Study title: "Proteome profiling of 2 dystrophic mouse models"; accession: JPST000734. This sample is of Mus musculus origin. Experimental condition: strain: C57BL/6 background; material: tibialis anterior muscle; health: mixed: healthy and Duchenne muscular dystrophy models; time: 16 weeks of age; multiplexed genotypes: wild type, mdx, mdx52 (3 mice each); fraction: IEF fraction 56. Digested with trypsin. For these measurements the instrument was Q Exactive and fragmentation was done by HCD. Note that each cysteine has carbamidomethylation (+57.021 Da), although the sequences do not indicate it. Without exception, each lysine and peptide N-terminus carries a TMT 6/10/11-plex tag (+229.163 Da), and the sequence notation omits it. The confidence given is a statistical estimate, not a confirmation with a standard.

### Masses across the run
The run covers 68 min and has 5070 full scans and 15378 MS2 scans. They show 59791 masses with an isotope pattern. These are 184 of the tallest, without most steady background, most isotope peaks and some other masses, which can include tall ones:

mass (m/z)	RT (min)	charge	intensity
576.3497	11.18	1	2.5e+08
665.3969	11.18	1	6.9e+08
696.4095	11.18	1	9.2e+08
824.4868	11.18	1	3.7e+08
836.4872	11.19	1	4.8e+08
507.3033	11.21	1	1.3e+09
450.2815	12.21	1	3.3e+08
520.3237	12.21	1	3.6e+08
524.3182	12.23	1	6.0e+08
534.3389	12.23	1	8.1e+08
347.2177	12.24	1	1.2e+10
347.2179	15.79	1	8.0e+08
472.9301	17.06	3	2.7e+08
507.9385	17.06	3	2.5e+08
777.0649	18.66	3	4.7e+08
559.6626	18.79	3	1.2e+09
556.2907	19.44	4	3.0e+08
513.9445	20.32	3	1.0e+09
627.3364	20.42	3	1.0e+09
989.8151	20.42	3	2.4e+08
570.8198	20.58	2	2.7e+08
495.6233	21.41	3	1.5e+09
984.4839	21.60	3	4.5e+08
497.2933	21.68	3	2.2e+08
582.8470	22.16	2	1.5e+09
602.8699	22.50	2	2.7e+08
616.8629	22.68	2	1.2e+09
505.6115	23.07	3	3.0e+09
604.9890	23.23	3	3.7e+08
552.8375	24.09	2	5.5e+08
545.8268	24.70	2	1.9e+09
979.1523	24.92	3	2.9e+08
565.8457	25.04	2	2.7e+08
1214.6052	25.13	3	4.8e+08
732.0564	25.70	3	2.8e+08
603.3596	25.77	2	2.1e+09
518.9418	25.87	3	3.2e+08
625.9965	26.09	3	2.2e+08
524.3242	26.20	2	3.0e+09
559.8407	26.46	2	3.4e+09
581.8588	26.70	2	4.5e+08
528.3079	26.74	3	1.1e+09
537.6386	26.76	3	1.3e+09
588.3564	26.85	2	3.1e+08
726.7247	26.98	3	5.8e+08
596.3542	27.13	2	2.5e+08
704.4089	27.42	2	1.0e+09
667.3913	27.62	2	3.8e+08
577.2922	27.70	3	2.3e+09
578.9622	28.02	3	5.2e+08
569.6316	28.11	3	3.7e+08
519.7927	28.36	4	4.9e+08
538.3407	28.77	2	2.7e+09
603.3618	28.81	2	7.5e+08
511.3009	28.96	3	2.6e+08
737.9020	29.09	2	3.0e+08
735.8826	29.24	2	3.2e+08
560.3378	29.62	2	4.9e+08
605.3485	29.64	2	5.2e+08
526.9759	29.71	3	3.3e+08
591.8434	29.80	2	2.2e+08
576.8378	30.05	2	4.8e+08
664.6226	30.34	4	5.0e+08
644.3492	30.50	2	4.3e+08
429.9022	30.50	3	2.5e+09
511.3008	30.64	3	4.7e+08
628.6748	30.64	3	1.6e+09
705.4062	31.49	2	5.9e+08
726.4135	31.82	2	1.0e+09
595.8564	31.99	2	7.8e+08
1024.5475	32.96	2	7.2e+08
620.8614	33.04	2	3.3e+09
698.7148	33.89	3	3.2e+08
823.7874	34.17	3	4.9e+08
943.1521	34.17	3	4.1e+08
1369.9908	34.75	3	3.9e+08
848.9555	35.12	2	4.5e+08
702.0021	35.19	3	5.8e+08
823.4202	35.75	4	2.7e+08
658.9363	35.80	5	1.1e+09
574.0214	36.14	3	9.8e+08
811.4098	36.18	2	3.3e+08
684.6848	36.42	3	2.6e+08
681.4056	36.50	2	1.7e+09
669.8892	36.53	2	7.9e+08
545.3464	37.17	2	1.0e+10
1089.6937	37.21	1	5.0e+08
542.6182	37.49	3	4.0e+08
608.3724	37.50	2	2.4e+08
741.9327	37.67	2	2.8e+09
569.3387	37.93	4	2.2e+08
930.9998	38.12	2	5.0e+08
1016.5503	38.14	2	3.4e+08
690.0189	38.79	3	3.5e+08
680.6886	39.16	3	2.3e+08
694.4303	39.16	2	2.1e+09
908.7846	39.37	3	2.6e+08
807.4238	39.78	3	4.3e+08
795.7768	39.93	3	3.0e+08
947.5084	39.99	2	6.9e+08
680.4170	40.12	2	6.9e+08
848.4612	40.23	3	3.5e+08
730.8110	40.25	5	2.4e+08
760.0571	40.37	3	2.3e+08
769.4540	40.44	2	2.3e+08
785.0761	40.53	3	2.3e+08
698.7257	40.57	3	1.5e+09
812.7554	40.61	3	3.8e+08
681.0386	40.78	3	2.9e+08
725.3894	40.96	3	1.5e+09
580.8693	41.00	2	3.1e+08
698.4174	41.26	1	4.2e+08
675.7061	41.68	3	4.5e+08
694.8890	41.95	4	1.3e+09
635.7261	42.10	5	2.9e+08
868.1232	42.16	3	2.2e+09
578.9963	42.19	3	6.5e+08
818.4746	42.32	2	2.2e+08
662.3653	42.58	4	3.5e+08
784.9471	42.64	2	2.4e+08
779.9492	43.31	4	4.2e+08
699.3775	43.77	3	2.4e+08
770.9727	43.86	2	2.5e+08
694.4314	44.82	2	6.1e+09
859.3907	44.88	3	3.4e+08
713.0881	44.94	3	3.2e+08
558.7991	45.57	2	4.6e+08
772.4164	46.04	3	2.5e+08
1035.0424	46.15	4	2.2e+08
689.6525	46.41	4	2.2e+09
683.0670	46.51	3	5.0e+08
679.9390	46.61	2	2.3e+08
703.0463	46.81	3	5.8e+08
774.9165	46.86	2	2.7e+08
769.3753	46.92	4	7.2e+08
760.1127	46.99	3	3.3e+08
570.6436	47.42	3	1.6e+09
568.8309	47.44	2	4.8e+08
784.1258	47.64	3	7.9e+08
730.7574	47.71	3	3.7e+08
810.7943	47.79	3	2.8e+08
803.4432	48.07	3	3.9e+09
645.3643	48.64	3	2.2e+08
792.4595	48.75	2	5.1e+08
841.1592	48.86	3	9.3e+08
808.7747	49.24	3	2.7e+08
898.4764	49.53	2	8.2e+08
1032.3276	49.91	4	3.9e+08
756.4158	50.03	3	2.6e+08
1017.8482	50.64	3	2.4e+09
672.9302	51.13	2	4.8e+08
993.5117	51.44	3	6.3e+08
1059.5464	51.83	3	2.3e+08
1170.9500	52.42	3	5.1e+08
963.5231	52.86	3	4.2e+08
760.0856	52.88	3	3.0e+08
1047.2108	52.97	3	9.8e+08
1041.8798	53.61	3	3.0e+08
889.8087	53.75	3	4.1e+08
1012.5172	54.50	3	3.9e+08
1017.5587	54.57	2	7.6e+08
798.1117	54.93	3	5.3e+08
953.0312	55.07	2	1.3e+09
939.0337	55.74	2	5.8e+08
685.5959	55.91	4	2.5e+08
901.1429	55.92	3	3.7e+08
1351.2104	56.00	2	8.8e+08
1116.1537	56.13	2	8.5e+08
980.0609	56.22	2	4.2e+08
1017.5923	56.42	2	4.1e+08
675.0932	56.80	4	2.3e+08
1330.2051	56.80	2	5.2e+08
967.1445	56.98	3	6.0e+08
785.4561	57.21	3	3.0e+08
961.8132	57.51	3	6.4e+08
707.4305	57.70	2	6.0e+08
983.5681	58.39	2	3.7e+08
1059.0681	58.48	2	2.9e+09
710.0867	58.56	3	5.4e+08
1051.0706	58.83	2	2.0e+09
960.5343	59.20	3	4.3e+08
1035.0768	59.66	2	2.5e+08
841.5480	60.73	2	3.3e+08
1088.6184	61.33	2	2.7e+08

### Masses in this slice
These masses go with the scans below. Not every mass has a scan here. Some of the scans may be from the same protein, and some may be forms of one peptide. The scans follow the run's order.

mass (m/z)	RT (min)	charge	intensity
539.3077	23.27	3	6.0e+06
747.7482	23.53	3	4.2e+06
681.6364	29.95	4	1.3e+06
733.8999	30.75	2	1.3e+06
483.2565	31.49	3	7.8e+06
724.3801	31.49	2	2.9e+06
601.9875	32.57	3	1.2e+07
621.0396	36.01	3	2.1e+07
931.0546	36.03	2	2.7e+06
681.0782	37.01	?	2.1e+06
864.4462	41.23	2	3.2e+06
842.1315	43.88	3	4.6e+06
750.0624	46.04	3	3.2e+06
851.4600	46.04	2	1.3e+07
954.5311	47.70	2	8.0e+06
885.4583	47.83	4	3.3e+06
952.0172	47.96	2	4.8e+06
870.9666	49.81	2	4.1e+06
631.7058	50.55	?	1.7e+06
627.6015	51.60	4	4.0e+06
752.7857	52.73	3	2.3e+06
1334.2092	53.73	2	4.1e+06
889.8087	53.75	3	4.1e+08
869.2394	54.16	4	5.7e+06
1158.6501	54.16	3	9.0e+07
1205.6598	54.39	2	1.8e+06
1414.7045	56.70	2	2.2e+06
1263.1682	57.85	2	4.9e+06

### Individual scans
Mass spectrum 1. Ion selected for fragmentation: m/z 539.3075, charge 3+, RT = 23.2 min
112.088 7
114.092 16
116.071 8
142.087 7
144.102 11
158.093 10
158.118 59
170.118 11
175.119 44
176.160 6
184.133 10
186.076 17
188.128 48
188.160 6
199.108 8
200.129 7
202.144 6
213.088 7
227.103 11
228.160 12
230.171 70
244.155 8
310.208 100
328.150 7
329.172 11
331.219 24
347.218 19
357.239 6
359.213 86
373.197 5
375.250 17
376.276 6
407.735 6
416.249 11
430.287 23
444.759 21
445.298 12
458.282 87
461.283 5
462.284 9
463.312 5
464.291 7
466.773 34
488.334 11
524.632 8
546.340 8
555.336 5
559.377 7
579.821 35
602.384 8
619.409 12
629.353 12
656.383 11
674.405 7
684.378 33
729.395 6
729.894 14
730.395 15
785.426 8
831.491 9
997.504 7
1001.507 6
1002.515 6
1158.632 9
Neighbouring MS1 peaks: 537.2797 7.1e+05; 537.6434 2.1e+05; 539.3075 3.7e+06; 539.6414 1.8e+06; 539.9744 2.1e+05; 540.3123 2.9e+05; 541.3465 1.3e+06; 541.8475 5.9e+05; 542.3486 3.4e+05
Peaks accounted for: {"112.088": "immonium R-NH3", "158.093": "y1-NH3", "175.119": "y1", "199.108": "int TP", "213.088": "int PD", "227.103": "int PE", "230.171": "intact tag", "310.208": "y3++", "328.150": "int PET", "331.219": "a1", "359.213": "b1", "407.735": "y5-NH3++", "416.249": "y5++", "430.287": "a2", "445.298": "int SK", "458.282": "b2", "466.773": "y6++", "555.336": "b3", "579.821": "y8++", "602.384": "y3-NH3", "619.409": "y3", "629.353": "y9++", "656.383": "a4", "684.378": "b4", "785.426": "b5", "831.491": "y5", "997.504": "b7", "1158.632": "y8"}
Possible peptides: {"EVPETPDSKR": "99%"}

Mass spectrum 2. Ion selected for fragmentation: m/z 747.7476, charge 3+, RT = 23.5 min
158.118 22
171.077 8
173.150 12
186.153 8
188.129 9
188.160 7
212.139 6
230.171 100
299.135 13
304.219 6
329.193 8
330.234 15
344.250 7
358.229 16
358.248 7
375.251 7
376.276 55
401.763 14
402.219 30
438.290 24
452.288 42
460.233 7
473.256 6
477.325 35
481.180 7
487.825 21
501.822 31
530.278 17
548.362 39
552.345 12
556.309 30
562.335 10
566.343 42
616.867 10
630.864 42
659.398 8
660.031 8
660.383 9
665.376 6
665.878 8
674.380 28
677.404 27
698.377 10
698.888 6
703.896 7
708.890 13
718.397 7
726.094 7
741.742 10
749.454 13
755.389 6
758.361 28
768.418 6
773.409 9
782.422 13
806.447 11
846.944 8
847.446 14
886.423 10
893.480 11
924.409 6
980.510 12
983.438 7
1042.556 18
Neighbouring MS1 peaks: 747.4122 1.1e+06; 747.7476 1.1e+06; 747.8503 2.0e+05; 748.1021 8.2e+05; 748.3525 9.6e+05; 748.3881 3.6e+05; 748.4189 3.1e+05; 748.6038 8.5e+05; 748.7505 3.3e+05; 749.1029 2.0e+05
Peaks accounted for: {"230.171": "intact tag", "330.234": "a1", "358.229": "b1", "358.248": "b2++", "376.276": "y1", "401.763": "b3++", "452.288": "b4++", "477.325": "y2", "501.822": "b5++", "548.362": "y3", "566.343": "b6++", "630.864": "b7++", "659.398": "y4-H2O", "660.383": "y4-NH3", "665.376": "b8-H2O++", "665.878": "b8-H2O++ isotope", "674.380": "b8++", "677.404": "y4", "708.890": "b9-H2O++", "741.742": "precursor-NH3+++", "773.409": "b10-H2O++", "782.422": "b10++", "806.447": "y5", "846.944": "b11++", "847.446": "b11++ isotope", "893.480": "y6", "980.510": "y7"}
Possible peptides: {"QKSTVEESSEEATK with an M+1 precursor": "99%"}

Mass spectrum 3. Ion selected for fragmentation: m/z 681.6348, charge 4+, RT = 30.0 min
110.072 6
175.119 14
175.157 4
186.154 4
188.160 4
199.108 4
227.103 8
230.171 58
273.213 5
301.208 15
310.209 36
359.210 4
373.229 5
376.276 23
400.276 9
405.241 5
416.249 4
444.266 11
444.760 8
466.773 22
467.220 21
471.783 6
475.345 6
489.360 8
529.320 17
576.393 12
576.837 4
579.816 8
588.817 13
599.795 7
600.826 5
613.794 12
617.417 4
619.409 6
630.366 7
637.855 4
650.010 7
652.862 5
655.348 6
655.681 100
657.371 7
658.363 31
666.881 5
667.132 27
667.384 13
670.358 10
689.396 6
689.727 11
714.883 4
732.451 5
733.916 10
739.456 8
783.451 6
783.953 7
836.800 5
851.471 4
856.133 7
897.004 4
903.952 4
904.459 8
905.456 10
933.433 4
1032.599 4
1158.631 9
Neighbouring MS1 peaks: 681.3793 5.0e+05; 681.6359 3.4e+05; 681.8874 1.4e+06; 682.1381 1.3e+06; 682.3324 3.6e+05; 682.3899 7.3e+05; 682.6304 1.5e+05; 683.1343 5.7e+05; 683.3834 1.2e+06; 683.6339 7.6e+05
Against scan 1, the neutral mass is about 1107.61 Da heavier. The peaks in common include scan 1's y1, y3, y3++, y5++, y6++, y8 and y8++.
Peaks accounted for: {"175.119": "y1", "230.171": "intact tag", "273.213": "a1", "301.208": "b1", "310.209": "y3++", "359.210": "y4-NH3++", "400.276": "b2", "416.249": "y5++", "466.773": "y6++", "529.320": "b3", "579.816": "y8++", "619.409": "y3", "630.366": "a4", "658.363": "b4", "689.396": "y14+++", "689.727": "y14+++ isotope", "733.916": "b9++", "783.451": "b10++", "783.953": "b10++ isotope", "1158.631": "y8"}
Possible peptides: {"AVEEPPQKEVPETPDSKR": "99%"}

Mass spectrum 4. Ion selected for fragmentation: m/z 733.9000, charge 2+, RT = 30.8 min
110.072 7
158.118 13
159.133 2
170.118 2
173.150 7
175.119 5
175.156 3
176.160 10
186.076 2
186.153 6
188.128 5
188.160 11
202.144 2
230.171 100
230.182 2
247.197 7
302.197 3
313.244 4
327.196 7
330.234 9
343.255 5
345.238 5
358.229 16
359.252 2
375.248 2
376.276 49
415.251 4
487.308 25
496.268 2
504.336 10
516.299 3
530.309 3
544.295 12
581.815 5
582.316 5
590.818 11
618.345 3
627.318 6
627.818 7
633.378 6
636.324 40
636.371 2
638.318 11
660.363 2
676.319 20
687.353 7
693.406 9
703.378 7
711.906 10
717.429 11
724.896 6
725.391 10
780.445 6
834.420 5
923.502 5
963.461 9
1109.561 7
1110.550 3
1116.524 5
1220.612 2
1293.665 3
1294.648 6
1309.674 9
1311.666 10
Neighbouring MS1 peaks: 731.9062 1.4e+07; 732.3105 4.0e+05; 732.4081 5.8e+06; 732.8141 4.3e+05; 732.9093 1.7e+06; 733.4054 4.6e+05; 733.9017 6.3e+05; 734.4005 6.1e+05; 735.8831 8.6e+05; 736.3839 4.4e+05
Peaks accounted for: {"230.171": "intact tag", "330.234": "a1", "358.229": "b1", "359.252": "y1-NH3", "376.276": "y1", "415.251": "b2", "487.308": "y2-NH3", "504.336": "y2", "516.299": "a3", "544.295": "b3", "633.378": "y3", "687.353": "b4", "724.896": "precursor-H2O++", "725.391": "precursor-NH3++", "780.445": "y4", "834.420": "b5", "923.502": "y5", "963.461": "b6", "1109.561": "y7"}
Possible peptides: {"QGEE[+14.0157]FEQK": "90%"}

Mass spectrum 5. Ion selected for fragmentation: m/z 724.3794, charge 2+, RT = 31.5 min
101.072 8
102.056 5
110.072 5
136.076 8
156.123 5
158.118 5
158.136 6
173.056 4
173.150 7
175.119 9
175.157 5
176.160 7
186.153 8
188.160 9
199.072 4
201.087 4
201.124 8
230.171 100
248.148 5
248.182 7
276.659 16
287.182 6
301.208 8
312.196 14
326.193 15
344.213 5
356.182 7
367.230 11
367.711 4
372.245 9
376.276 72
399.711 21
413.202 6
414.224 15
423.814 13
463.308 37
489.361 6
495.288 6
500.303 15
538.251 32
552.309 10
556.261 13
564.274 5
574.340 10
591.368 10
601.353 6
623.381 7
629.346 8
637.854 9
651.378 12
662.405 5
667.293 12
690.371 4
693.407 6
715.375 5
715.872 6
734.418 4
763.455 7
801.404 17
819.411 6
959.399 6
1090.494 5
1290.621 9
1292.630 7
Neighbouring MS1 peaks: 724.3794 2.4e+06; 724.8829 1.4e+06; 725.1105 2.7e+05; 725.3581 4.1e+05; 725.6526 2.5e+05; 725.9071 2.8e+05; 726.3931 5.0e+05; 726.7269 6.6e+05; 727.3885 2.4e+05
Peaks accounted for: {"101.072": "immonium Q", "102.056": "immonium E", "136.076": "immonium Y", "230.171": "intact tag", "301.208": "b1", "372.245": "b2", "376.276": "y1", "489.361": "y2", "500.303": "b3", "601.353": "a4", "629.346": "b4", "715.375": "precursor-H2O++", "715.872": "precursor-NH3++", "801.404": "y4-H2O", "819.411": "y4", "959.399": "b6"}
Possible peptides: {"AAQEEYIK and a calcium ion in place of two protons (+37.947 Da), position not fixed by the fragments": "90%"}

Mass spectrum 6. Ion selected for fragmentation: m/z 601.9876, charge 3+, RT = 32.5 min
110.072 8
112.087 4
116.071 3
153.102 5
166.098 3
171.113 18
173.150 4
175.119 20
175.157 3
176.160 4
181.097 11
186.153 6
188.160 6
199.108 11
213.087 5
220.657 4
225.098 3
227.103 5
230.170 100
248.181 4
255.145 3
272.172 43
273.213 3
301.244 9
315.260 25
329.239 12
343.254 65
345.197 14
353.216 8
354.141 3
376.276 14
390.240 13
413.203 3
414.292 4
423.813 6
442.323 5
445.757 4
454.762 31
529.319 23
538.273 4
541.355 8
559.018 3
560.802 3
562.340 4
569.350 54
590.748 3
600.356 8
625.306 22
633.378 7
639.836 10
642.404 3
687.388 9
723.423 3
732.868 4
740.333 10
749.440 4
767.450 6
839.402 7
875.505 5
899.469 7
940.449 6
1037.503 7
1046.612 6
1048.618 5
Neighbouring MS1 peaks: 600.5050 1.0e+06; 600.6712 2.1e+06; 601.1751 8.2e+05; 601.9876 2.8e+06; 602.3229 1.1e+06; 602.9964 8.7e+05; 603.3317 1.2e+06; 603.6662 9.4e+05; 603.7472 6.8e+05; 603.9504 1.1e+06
Peaks accounted for: {"110.072": "immonium H", "112.087": "immonium R-NH3", "171.113": "int PT-CO", "175.119": "y1", "181.097": "int PT-H2O", "199.108": "int PT", "225.098": "int SH", "227.103": "int PE", "230.170": "intact tag", "255.145": "y2-NH3", "272.172": "y2", "315.260": "a1", "343.254": "b1", "354.141": "int SHE", "413.203": "int PTVD", "538.273": "y4", "541.355": "a3", "569.350": "b3", "625.306": "y5", "740.333": "y6", "749.440": "b5-H2O", "767.450": "b5", "839.402": "y7", "940.449": "y8", "1037.503": "y9", "1046.612": "b8-H2O"}
Possible peptides: {"IPEPTPTVDSHEPR": "99%"}

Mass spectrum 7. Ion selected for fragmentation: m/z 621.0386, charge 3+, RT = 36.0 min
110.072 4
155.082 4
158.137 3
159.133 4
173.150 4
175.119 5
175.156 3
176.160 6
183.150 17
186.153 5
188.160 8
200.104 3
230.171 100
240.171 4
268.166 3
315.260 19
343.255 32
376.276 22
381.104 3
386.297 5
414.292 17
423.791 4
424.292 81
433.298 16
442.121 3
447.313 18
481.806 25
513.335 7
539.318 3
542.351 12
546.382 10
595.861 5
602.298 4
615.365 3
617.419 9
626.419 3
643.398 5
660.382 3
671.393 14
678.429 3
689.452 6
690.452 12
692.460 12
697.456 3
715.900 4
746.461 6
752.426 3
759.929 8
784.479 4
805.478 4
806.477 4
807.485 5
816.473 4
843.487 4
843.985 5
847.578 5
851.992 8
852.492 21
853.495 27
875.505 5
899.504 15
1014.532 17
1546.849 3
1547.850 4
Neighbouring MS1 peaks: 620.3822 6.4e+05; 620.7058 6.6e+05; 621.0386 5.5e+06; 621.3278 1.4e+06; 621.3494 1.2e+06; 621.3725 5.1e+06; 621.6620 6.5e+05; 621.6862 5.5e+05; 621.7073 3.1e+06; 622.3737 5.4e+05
Peaks accounted for: {"200.104": "int AQ", "230.171": "intact tag", "315.260": "a1", "343.255": "b1", "376.276": "y1", "386.297": "a2", "414.292": "b2", "424.292": "y4++", "433.298": "y2", "481.806": "y5++", "539.318": "y6++", "542.351": "b3", "595.861": "y7++", "615.365": "precursor-NH3+++", "643.398": "a4", "660.382": "y8++", "671.393": "b4", "715.900": "y9-NH3++", "759.929": "y10++", "784.479": "b5", "847.578": "y4", "899.504": "b6", "1014.532": "b7"}
Possible peptides: {"LAQELDDGKGK": "99%"}

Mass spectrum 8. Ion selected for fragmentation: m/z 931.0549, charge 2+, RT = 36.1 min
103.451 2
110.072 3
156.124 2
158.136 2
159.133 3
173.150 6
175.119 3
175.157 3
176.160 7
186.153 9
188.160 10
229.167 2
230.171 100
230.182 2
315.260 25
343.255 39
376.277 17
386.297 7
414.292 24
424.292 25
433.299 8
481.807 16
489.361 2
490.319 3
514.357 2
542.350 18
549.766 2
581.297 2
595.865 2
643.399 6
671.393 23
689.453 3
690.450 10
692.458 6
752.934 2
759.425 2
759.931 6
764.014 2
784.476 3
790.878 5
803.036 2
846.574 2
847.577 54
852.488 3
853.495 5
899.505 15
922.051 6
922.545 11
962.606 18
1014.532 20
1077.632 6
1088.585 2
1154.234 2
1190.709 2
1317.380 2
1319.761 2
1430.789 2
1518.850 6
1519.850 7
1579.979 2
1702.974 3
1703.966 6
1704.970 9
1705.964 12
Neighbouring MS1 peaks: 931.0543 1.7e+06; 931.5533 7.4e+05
Same neutral mass as scan 7, in a different charge state and at about the same time. Recurring here: that scan's b6, b7, y1, y2, y4, y5++, y7++ and y10++.
Peaks accounted for: {"230.171": "intact tag", "315.260": "a1", "343.255": "b1", "376.277": "y1", "386.297": "a2", "414.292": "b2", "433.299": "y2", "481.807": "y5++", "514.357": "a3", "542.350": "b3", "595.865": "y7++", "643.399": "a4", "671.393": "b4", "759.931": "y10++", "784.476": "b5", "847.577": "y4", "899.505": "b6", "922.051": "precursor-H2O++", "922.545": "precursor-NH3++", "962.606": "y5", "1014.532": "b7", "1077.632": "y6", "1190.709": "y7", "1319.761": "y8", "1430.789": "y9-NH3", "1518.850": "y10", "1519.850": "y10 isotope"}
Possible peptides: {"LAQELDDGKGK": "98%"}

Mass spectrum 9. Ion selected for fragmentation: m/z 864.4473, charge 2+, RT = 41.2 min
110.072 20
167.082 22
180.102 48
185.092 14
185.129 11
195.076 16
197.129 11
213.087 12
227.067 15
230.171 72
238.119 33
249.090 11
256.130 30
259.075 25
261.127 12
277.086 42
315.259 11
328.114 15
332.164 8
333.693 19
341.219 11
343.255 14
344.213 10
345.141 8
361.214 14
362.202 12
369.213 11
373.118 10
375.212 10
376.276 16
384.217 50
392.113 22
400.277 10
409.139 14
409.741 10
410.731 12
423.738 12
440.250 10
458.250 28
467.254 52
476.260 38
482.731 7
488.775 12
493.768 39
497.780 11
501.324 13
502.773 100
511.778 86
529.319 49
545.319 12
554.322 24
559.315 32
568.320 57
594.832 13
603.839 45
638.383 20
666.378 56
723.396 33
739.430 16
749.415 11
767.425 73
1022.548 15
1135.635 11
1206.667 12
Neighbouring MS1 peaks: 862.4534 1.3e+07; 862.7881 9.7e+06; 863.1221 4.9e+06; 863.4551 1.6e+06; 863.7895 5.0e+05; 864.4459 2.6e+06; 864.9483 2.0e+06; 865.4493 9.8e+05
Peaks accounted for: {"110.072": "immonium H", "167.082": "int PS-H2O", "185.092": "int PS", "185.129": "int AL", "230.171": "intact tag", "238.119": "int PSA-H2O", "249.090": "int M[+15.9949]E-CO", "256.130": "int PSA", "259.075": "int M[+15.9949]E-H2O", "261.127": "int IM[+15.9949]", "277.086": "int M[+15.9949]E", "315.259": "a1", "332.164": "int AIM[+15.9949]", "343.255": "b1", "345.141": "y3-CH4SO", "369.213": "int PSAL", "392.113": "y3-NH3", "400.277": "b2", "409.139": "y3", "440.250": "int PSALA", "467.254": "b7-H2O++", "476.260": "b7++", "501.324": "a3", "502.773": "b8-H2O++", "511.778": "b8++", "529.319": "b3", "559.315": "b9-H2O++", "568.320": "b9++", "594.832": "b10-H2O++", "603.839": "b10++", "638.383": "a4", "666.378": "b4", "739.430": "a5", "749.415": "b5-H2O", "767.425": "b5", "1022.548": "b8", "1135.635": "b9", "1206.667": "b10"}
Possible peptides: {"IGEHTPSALAIM[+15.9949]EN": "99%"}

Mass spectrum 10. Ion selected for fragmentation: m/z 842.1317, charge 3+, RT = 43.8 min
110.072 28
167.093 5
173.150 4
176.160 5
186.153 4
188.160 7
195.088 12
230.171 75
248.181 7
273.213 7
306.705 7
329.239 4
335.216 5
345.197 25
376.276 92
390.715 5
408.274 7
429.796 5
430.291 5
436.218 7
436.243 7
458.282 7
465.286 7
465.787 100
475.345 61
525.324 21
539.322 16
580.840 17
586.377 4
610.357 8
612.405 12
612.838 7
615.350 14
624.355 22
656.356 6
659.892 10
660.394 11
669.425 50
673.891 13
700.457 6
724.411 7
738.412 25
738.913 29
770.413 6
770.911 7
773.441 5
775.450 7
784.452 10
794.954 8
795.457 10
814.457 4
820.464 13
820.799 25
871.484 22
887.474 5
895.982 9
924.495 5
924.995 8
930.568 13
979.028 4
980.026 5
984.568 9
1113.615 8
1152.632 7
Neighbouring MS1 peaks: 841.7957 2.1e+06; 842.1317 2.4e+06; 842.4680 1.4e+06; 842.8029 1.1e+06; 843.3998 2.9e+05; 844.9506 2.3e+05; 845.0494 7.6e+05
Peaks accounted for: {"110.072": "immonium H", "167.093": "int GH-CO", "195.088": "int GH", "230.171": "intact tag", "306.705": "y3++", "335.216": "y4++", "345.197": "b1", "376.276": "y1", "408.274": "b3++", "430.291": "a2", "436.243": "y6++", "458.282": "b2", "465.787": "b4++", "475.345": "y2", "539.322": "b5++", "586.377": "int LKD", "612.405": "y3", "612.838": "b6++", "656.356": "b7++", "669.425": "y4", "770.413": "b9++", "770.911": "b9++ isotope", "784.452": "y5", "820.464": "precursor-CH4SO+++", "820.799": "precursor-CH4SO+++ isotope", "871.484": "y6", "930.568": "b4", "984.568": "y7", "1113.615": "y8"}
Possible peptides: {"DLKDFM[+15.9949]SVELSDGHVK with an M+1 precursor": "99%"}

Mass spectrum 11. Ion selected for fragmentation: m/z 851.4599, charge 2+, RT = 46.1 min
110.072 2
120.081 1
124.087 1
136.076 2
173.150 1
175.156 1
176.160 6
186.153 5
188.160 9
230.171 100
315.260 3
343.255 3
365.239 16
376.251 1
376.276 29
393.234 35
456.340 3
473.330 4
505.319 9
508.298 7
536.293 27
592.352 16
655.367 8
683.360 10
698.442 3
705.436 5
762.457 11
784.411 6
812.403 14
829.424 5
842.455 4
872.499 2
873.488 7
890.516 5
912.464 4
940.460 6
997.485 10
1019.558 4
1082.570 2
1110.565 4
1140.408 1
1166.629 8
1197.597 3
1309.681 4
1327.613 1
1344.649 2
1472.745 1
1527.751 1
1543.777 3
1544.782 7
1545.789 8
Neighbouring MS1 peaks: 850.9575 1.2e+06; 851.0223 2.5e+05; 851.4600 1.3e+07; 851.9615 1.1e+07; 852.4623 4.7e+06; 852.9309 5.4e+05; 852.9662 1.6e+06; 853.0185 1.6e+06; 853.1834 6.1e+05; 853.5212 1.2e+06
Peaks accounted for: {"120.081": "immonium F", "136.076": "immonium Y", "230.171": "intact tag", "365.239": "a1", "376.276": "y1", "393.234": "b1", "505.319": "y2", "508.298": "a2", "536.293": "b2", "592.352": "y3", "655.367": "a3", "683.360": "b3", "705.436": "y4", "762.457": "y5", "784.411": "a4", "812.403": "b4", "842.455": "precursor-H2O++", "872.499": "y6-H2O", "873.488": "y6-NH3", "890.516": "y6", "912.464": "a5", "940.460": "b5", "997.485": "b6", "1019.558": "y7", "1082.570": "a7", "1110.565": "b7", "1166.629": "y8", "1197.597": "b8", "1309.681": "y9"}
Possible peptides: {"YE[+14.0157]FEQGLSEK": "90%"}

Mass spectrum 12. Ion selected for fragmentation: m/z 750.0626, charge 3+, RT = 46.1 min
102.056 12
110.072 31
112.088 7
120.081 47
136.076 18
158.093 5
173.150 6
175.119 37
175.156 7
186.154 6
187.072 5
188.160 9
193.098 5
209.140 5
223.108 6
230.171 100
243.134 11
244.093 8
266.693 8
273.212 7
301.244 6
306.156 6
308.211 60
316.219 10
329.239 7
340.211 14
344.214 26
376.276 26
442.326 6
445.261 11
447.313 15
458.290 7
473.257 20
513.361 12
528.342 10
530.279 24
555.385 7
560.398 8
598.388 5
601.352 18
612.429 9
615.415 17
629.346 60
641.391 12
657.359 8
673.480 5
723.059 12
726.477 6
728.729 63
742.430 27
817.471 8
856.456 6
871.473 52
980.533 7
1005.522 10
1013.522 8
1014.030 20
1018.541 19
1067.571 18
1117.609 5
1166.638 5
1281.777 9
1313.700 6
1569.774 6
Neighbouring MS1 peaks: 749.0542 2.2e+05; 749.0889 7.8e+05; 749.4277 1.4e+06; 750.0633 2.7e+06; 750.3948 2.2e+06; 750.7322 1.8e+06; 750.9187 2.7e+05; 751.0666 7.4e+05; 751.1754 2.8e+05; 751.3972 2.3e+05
Peaks accounted for: {"102.056": "immonium E", "112.088": "immonium R-NH3", "120.081": "immonium F", "136.076": "immonium Y", "158.093": "y1-NH3", "175.119": "y1", "230.171": "intact tag", "266.693": "y2++", "308.211": "y3-CH4SO++", "316.219": "a1", "340.211": "y3++", "344.214": "b1", "445.261": "a2", "473.257": "b2", "530.279": "b3", "601.352": "a4", "615.415": "y3-CH4SO", "629.346": "b4", "728.729": "precursor-CH4SO+++", "742.430": "b5", "817.471": "y5-CH4SO", "871.473": "b6", "980.533": "y6-CH4SO", "1018.541": "b7", "1067.571": "y7-CH4SO", "1117.609": "b8", "1166.638": "y8-CH4SO", "1313.700": "y9-CH4SO", "1569.774": "b12"}
Possible peptides: {"NEGVIEFVSYSDM[+15.9949]KR": "99%"}

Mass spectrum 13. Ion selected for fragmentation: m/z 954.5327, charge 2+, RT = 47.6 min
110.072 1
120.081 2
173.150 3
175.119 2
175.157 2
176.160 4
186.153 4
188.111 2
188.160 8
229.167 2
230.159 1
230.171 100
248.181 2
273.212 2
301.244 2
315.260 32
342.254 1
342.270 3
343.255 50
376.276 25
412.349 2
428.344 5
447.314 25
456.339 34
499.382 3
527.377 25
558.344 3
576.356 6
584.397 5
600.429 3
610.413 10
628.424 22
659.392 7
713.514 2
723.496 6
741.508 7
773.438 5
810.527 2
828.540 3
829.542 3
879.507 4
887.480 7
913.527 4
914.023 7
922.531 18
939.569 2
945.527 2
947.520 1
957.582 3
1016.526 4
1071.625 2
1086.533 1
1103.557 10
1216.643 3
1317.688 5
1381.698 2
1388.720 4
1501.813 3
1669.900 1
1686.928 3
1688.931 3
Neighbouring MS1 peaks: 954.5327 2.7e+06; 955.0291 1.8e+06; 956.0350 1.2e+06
Peaks accounted for: {"230.171": "intact tag", "315.260": "a1", "343.255": "b1", "376.276": "y1", "428.344": "a2", "447.314": "y2", "456.339": "b2", "499.382": "a3", "527.377": "b3", "558.344": "y3-H2O", "576.356": "y3", "600.429": "a4", "610.413": "b4-H2O", "628.424": "b4", "659.392": "y4-CH4SO", "713.514": "a5", "723.496": "b5-H2O", "741.508": "b5", "773.438": "y5-CH4SO", "810.527": "b6-H2O", "828.540": "b6", "887.480": "y6-CH4SO", "922.531": "precursor-CH4SO++", "939.569": "b7-H2O", "945.527": "precursor-H2O++", "957.582": "b7", "1016.526": "y7-CH4SO", "1071.625": "b8", "1103.557": "y8-CH4SO", "1216.643": "y9-CH4SO", "1317.688": "y10-CH4SO", "1388.720": "y11-CH4SO", "1501.813": "y12-CH4SO"}
Possible peptides: {"ILATLSENNM[+15.9949]EAK": "99%"}

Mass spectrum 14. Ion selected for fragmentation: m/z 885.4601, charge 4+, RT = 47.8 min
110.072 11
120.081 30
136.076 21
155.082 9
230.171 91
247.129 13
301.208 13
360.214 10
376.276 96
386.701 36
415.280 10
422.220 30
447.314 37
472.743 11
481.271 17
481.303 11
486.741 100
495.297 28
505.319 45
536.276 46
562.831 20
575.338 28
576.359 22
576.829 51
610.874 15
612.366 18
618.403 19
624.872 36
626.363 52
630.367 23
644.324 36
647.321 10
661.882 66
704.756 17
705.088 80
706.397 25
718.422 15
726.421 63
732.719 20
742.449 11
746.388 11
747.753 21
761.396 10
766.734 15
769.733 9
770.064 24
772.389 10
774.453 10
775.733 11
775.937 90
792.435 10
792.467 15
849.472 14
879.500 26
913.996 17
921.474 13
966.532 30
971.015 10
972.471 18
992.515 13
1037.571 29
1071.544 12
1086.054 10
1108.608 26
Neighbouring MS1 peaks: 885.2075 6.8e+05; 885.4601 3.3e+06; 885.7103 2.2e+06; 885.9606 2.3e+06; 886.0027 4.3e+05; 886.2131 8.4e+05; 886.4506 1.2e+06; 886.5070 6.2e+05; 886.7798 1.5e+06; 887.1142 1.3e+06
Peaks accounted for: {"120.081": "immonium F", "136.076": "immonium Y", "230.171": "intact tag", "376.276": "y1", "415.280": "b3++", "495.297": "b4++", "505.319": "y2", "576.829": "b5++", "618.403": "y3", "626.363": "b6++", "661.882": "b7++", "718.422": "b8++", "774.453": "y5-H2O", "775.937": "b9++", "792.467": "y5", "849.472": "b10++", "879.500": "y6", "966.532": "y7", "1037.571": "y8", "1108.608": "y9"}
Possible peptides: {"EKLCYVALDFE[+14.0157]QE[+14.0157]M[+15.9949]ATAASSSSLEK": "65%"}

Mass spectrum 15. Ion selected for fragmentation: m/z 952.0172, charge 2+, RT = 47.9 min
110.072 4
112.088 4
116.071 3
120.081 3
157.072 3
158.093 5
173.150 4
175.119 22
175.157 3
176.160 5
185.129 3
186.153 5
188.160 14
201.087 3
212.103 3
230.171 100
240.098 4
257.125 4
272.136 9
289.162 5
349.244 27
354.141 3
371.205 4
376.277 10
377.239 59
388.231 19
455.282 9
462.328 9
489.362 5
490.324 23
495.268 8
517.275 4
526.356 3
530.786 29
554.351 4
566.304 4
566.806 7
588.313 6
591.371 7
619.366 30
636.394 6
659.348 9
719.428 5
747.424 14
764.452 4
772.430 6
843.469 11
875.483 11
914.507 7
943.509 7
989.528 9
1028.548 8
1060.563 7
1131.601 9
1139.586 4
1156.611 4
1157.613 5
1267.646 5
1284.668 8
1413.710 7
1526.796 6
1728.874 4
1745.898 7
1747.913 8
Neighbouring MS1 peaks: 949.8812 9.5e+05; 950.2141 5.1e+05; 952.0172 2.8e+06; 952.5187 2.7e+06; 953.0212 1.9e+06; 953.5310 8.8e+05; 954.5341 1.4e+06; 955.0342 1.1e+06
Peaks accounted for: {"112.088": "immonium R-NH3", "120.081": "immonium F", "158.093": "y1-NH3", "175.119": "y1", "185.129": "int AL", "201.087": "int AE", "230.171": "intact tag", "257.125": "int QQ", "272.136": "y2-NH3", "289.162": "y2", "349.244": "a1", "371.205": "y3-NH3", "377.239": "b1", "388.231": "y3", "462.328": "a2", "490.324": "b2", "517.275": "y4", "588.313": "y5", "591.371": "a3", "619.366": "b3", "659.348": "y6", "719.428": "a4", "747.424": "b4", "772.430": "y7", "843.469": "y8", "875.483": "b5", "914.507": "y9", "943.509": "precursor-NH3++", "989.528": "b6", "1028.548": "y10", "1060.563": "b7", "1131.601": "b8", "1139.586": "y11-NH3", "1156.611": "y11", "1157.613": "y11 isotope", "1267.646": "y12-NH3", "1284.668": "y12", "1413.710": "y13", "1526.796": "y14"}
Possible peptides: {"FLEQQNAALAAEVNR": "99%"}

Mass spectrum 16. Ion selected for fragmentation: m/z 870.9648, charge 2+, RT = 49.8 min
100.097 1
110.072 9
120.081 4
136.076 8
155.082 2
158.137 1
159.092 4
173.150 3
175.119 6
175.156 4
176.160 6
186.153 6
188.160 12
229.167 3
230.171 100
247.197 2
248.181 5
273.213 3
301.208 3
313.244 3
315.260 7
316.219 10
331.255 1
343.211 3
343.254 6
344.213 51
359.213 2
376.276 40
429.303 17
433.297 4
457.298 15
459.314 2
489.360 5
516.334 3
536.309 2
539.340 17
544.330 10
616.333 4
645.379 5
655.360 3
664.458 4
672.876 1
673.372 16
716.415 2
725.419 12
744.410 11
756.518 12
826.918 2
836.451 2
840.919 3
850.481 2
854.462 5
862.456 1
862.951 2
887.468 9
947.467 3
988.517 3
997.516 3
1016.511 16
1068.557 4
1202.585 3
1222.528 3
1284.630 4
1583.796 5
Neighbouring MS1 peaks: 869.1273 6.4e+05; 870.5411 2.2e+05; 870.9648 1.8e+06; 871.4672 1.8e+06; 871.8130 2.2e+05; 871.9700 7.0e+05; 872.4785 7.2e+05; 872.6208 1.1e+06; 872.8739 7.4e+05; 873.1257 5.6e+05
Peaks accounted for: {"136.076": "immonium Y", "159.092": "immonium W", "230.171": "intact tag", "316.219": "a1", "344.213": "b1", "376.276": "y1", "429.303": "a2", "457.298": "b2", "516.334": "a3", "539.340": "y2", "544.330": "b3", "645.379": "a4", "655.360": "b4-H2O", "673.372": "b4", "716.415": "a5", "725.419": "y3", "744.410": "b5", "836.451": "y4-H2O", "854.462": "y4", "862.456": "precursor-NH3++", "862.951": "precursor-NH3++ isotope", "887.468": "b6", "988.517": "a7", "997.516": "y5", "1016.511": "b7", "1068.557": "y6", "1202.585": "b8", "1284.630": "y8"}
Possible peptides: {"NISEAE[+14.0157]EWYK": "90%"}

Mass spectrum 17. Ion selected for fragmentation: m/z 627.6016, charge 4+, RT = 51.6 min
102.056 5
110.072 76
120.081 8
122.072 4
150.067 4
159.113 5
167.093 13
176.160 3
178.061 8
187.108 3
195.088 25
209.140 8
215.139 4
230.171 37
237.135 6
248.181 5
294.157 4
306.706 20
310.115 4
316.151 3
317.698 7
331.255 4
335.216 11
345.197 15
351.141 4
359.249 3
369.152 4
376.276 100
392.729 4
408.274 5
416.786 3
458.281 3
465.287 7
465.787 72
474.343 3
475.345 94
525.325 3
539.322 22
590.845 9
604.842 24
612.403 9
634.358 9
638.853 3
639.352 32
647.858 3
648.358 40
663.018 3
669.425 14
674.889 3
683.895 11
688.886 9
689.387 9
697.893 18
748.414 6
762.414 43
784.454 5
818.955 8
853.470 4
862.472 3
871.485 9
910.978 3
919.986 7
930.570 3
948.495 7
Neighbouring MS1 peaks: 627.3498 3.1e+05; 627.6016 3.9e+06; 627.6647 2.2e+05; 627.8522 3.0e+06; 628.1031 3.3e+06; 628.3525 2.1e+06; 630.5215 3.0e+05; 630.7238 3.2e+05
Peaks accounted for: {"102.056": "immonium E", "110.072": "immonium H", "120.081": "immonium F", "159.113": "int SV-CO", "167.093": "int GH-CO", "187.108": "int SV", "195.088": "int GH", "209.140": "int HV-CO", "230.171": "intact tag", "237.135": "int HV", "294.157": "int GHV", "306.706": "y3++", "310.115": "int DGH", "316.151": "int SVE", "335.216": "y4++", "345.197": "b1", "359.249": "y1-NH3", "376.276": "y1", "392.729": "y5++", "408.274": "b3++", "458.281": "b2", "465.787": "b4++", "475.345": "y2", "539.322": "b5++", "604.842": "b6++", "612.403": "y3", "639.352": "b7-H2O++", "648.358": "b7++", "669.425": "y4", "688.886": "b8-H2O++", "689.387": "b8-H2O++ isotope", "697.893": "b8++", "762.414": "b9++", "784.454": "y5", "818.955": "b10++", "853.470": "y6-H2O", "862.472": "b11++", "871.485": "y6", "910.978": "b12-H2O++", "919.986": "b12++", "930.570": "b4", "948.495": "b13++"}
Possible peptides: {"DLKDFMSVELSDGHVK": "99%"}

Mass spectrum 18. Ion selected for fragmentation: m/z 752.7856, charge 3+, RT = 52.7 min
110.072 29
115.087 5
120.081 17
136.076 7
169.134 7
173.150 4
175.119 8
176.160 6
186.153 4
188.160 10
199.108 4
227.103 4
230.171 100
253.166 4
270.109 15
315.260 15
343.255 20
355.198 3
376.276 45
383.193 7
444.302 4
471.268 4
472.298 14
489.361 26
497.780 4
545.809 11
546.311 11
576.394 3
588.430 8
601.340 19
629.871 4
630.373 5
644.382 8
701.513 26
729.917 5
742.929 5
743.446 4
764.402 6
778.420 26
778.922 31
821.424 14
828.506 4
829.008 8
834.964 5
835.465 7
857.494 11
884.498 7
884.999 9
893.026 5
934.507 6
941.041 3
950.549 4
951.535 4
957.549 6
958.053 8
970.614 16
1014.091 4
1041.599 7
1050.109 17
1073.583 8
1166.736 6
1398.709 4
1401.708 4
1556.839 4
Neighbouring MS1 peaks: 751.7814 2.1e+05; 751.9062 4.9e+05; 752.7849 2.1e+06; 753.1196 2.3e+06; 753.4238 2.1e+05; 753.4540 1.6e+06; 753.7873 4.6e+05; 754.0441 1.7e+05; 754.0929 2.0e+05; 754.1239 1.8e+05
Peaks accounted for: {"136.076": "immonium Y", "230.171": "intact tag", "270.109": "int PGD", "315.260": "a1", "343.255": "b1", "376.276": "y1", "383.193": "int PGDL", "444.302": "a2", "472.298": "b2", "489.361": "y2", "545.809": "b7++", "546.311": "b7++ isotope", "588.430": "y3", "601.340": "b3", "701.513": "y4", "764.402": "b4", "778.420": "b12++", "778.922": "b12++ isotope", "821.424": "b5", "828.506": "y13++", "834.964": "b13++", "835.465": "b13++ isotope", "884.498": "b14++", "884.999": "b14++ isotope", "893.026": "y14++", "934.507": "b6", "941.041": "b15++", "957.549": "y15++", "958.053": "y15++ isotope", "970.614": "y7", "1073.583": "b7-NH3", "1166.736": "y9"}
Possible peptides: {"IEEYGLRPVPGDLVLK": "99%"}

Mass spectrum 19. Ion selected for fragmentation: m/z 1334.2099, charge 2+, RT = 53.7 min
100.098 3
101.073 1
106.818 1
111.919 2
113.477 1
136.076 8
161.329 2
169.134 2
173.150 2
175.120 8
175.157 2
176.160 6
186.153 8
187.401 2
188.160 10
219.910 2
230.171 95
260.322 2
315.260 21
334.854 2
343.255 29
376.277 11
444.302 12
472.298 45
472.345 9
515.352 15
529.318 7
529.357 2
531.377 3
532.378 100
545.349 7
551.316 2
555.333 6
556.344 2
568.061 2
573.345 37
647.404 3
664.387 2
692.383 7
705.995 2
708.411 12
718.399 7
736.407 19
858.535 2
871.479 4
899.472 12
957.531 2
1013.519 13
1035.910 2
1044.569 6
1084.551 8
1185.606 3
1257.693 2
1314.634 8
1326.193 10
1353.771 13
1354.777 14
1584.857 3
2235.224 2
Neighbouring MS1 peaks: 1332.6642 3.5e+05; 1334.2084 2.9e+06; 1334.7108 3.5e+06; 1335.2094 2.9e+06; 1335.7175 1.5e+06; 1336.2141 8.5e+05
Peaks accounted for: {"136.076": "immonium Y", "175.120": "y1", "230.171": "intact tag", "315.260": "a1", "343.255": "b1", "444.302": "a2", "472.298": "b2", "515.352": "y2-NH3", "532.378": "y2", "545.349": "a3", "555.333": "b3-H2O", "573.345": "b3", "647.404": "y3", "708.411": "a4", "718.399": "b4-H2O", "736.407": "b4", "871.479": "a5", "899.472": "b5", "957.531": "y5", "1013.519": "b6", "1044.569": "y6", "1084.551": "b7", "1185.606": "b8", "1314.634": "b9", "1353.771": "y9", "1354.777": "y9 isotope"}
Possible peptides: {"LETYYNATEPVISFYDKR": "99%"}

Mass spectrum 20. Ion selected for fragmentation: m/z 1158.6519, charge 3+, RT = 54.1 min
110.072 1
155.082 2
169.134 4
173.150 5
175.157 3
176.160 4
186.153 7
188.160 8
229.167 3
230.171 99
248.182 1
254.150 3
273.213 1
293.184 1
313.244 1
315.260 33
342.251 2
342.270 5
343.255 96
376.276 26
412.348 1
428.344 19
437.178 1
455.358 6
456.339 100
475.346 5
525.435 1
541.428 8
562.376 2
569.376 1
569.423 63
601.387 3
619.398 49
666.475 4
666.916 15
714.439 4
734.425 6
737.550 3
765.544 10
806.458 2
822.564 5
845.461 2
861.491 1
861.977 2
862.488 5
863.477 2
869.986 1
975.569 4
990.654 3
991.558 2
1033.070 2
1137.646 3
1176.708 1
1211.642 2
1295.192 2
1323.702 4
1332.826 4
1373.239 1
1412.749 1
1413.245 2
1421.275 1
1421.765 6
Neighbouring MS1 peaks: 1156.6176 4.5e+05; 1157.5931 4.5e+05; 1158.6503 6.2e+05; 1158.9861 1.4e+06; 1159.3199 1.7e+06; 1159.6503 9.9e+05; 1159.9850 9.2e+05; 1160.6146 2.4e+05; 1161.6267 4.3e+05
Peaks accounted for: {"155.082": "int GP", "230.171": "intact tag", "254.150": "int PVG", "315.260": "a1", "343.255": "b1", "376.276": "y1", "428.344": "a2", "456.339": "b2", "475.346": "y2", "541.428": "a3", "562.376": "y3", "569.423": "b3", "601.387": "y4-H2O", "619.398": "y4", "666.475": "b4", "666.916": "y8++", "714.439": "int DKLQ", "734.425": "y5", "737.550": "a5", "765.544": "b5", "822.564": "b6", "845.461": "y6-NH3", "862.488": "y6", "869.986": "y11++", "975.569": "y7", "990.654": "b8", "1332.826": "y8"}
Possible peptides: {"LILPVGPAGGNQM[+15.9949]LEQYDKLQDGSVK": "99%"}

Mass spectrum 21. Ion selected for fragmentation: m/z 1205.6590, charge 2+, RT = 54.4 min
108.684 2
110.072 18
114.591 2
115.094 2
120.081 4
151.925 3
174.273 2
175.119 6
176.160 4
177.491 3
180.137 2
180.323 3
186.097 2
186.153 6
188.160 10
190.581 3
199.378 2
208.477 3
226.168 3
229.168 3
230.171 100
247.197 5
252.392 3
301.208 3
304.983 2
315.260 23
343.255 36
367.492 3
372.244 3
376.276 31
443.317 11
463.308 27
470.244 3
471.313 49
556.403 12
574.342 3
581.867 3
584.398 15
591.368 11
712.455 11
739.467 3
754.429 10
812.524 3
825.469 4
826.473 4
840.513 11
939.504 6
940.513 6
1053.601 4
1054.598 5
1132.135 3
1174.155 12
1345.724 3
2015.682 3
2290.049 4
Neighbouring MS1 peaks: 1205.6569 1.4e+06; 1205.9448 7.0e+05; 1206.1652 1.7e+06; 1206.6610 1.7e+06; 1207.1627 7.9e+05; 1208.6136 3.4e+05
Peaks accounted for: {"230.171": "intact tag", "315.260": "a1", "343.255": "b1", "376.276": "y1", "443.317": "a2", "463.308": "y2", "471.313": "b2", "556.403": "a3", "574.342": "y3-NH3", "584.398": "b3", "591.368": "y3", "712.455": "b4", "754.429": "y4", "812.524": "a5", "825.469": "y5", "826.473": "y5 isotope", "840.513": "b5", "939.504": "y6", "940.513": "y6 isotope"}
Possible peptides: {"LQLQQEM[+15.9949]ELLNAYQSK": "99%"}

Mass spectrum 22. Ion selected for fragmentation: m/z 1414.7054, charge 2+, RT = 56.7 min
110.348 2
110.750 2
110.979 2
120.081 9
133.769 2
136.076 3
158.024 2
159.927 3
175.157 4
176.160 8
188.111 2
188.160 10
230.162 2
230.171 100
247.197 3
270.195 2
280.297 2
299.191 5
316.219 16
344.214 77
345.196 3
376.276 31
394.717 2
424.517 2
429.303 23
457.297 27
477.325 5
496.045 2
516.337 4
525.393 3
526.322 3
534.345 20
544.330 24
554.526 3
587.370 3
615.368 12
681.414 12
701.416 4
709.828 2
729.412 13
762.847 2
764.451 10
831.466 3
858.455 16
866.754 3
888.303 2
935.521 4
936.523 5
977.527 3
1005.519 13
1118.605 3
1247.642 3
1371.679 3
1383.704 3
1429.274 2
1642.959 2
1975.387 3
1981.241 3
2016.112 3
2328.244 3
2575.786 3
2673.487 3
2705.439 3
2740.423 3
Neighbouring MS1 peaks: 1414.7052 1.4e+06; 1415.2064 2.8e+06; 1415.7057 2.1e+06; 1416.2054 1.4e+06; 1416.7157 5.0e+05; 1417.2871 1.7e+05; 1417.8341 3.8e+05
Peaks accounted for: {"120.081": "immonium F", "136.076": "immonium Y", "230.171": "intact tag", "316.219": "a1", "344.214": "b1", "376.276": "y1", "429.303": "a2", "457.297": "b2", "477.325": "y2", "516.337": "a3", "526.322": "b3-H2O", "534.345": "y3", "544.330": "b3", "587.370": "a4", "615.368": "b4", "681.414": "y4", "701.416": "a5", "729.412": "b5", "764.451": "y5-CH4SO", "858.455": "b6", "935.521": "y7-CH4SO", "936.523": "y7-CH4SO isotope", "977.527": "a7", "1005.519": "b7", "1118.605": "b8", "1247.642": "b9"}
Possible peptides: {"NISANEFLEFGSYQGNM[+15.9949]FGTK": "99%"}

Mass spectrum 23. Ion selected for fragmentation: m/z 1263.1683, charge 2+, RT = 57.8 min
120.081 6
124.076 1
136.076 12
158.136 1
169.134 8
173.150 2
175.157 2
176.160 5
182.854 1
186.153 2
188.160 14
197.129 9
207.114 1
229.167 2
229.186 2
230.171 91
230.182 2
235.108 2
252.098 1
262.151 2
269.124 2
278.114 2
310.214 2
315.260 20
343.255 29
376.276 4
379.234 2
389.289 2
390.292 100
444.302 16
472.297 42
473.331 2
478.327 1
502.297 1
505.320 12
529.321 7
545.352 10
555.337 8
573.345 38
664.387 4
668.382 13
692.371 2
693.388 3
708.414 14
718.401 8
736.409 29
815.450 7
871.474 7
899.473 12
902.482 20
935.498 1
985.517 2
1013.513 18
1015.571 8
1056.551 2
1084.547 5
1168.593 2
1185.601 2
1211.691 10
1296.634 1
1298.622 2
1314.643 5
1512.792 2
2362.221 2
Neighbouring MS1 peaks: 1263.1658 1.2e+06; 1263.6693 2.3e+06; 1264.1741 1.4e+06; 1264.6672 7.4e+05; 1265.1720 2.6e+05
Peaks accounted for: none made
Possible peptides: unknown

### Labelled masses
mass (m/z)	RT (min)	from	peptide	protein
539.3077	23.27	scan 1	EVPETPDSKR	Htatsf1
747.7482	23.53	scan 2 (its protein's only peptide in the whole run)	QKSTVEESSEEATK with an M+1 precursor	Cmya5 (rests on one peptide)
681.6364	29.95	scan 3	AVEEPPQKEVPETPDSKR	Htatsf1
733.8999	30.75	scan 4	QGEE[+14.0157]FEQK	Ak1
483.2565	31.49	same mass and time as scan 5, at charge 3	AAQEEYIK with a calcium ion in place of two protons (+37.947 Da); the site is not settled	Aldoa
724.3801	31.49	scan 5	AAQEEYIK and a calcium ion in place of two protons (+37.947 Da), position not fixed by the fragments	Aldoa
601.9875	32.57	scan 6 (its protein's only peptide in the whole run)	IPEPTPTVDSHEPR	Jpt2 (rests on one peptide)
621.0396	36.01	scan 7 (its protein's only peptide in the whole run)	LAQELDDGKGK	Pgm3 (rests on one peptide)
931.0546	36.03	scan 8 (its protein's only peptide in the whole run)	LAQELDDGKGK	Pgm3 (rests on one peptide)
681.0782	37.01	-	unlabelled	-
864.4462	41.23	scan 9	IGEHTPSALAIM[+15.9949]EN	Aldoa
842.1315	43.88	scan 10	DLKDFM[+15.9949]SVELSDGHVK with an M+1 precursor	Lama2
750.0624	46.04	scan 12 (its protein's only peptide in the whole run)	NEGVIEFVSYSDM[+15.9949]KR	Srsf4 (rests on one peptide)
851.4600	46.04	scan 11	YE[+14.0157]FEQGLSEK	Immt
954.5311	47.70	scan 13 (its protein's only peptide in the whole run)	ILATLSENNM[+15.9949]EAK	Mrpl46 (rests on one peptide)
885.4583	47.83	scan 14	EKLCYVALDFE[+14.0157]QE[+14.0157]M[+15.9949]ATAASSSSLEK (uncertain)	Actg1 (or a close relative), if the peptide is right
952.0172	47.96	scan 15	FLEQQNAALAAEVNR	Des
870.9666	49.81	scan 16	NISEAE[+14.0157]EWYK	Des
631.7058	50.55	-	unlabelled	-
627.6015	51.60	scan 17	DLKDFMSVELSDGHVK	Lama2
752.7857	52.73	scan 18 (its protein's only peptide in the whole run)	IEEYGLRPVPGDLVLK	Pus7 (rests on one peptide)
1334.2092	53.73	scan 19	LETYYNATEPVISFYDKR	Ak1
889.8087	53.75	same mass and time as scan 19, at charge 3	LETYYNATEPVISFYDKR	Ak1
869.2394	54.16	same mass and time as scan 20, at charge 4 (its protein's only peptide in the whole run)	LILPVGPAGGNQM[+15.9949]LEQYDKLQDGSVK	Pcmt1 (rests on one peptide)
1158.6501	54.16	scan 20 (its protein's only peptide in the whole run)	LILPVGPAGGNQM[+15.9949]LEQYDKLQDGSVK	Pcmt1 (rests on one peptide)
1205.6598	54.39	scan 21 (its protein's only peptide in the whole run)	LQLQQEM[+15.9949]ELLNAYQSK	Taok3 (rests on one peptide)
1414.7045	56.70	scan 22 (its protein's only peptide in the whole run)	NISANEFLEFGSYQGNM[+15.9949]FGTK	Mpp1 (rests on one peptide)
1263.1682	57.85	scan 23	unlabelled	-

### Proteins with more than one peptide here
- Scans 1 and 3: 2 peptides of 17S U2 SnRNP complex component HTATSF1 (Htatsf1, Q8BGC0). These scans cover residues 97-114 of its 757 residues.
- Scans 4 and 19: 2 peptides of Adenylate kinase isoenzyme 1 (Ak1, Q9R0Y5). These scans cover residues 101-108 and 150-167 of its 194 residues.
- Scans 5 and 9: 2 peptides of Fructose-bisphosphate aldolase A (Aldoa, P05064). These scans cover residues 154-167 and 323-330 of its 364 residues.
- Scans 15 and 16: 2 peptides of Desmin (Des, P31001). These scans cover residues 127-141 and 287-296 of its 469 residues.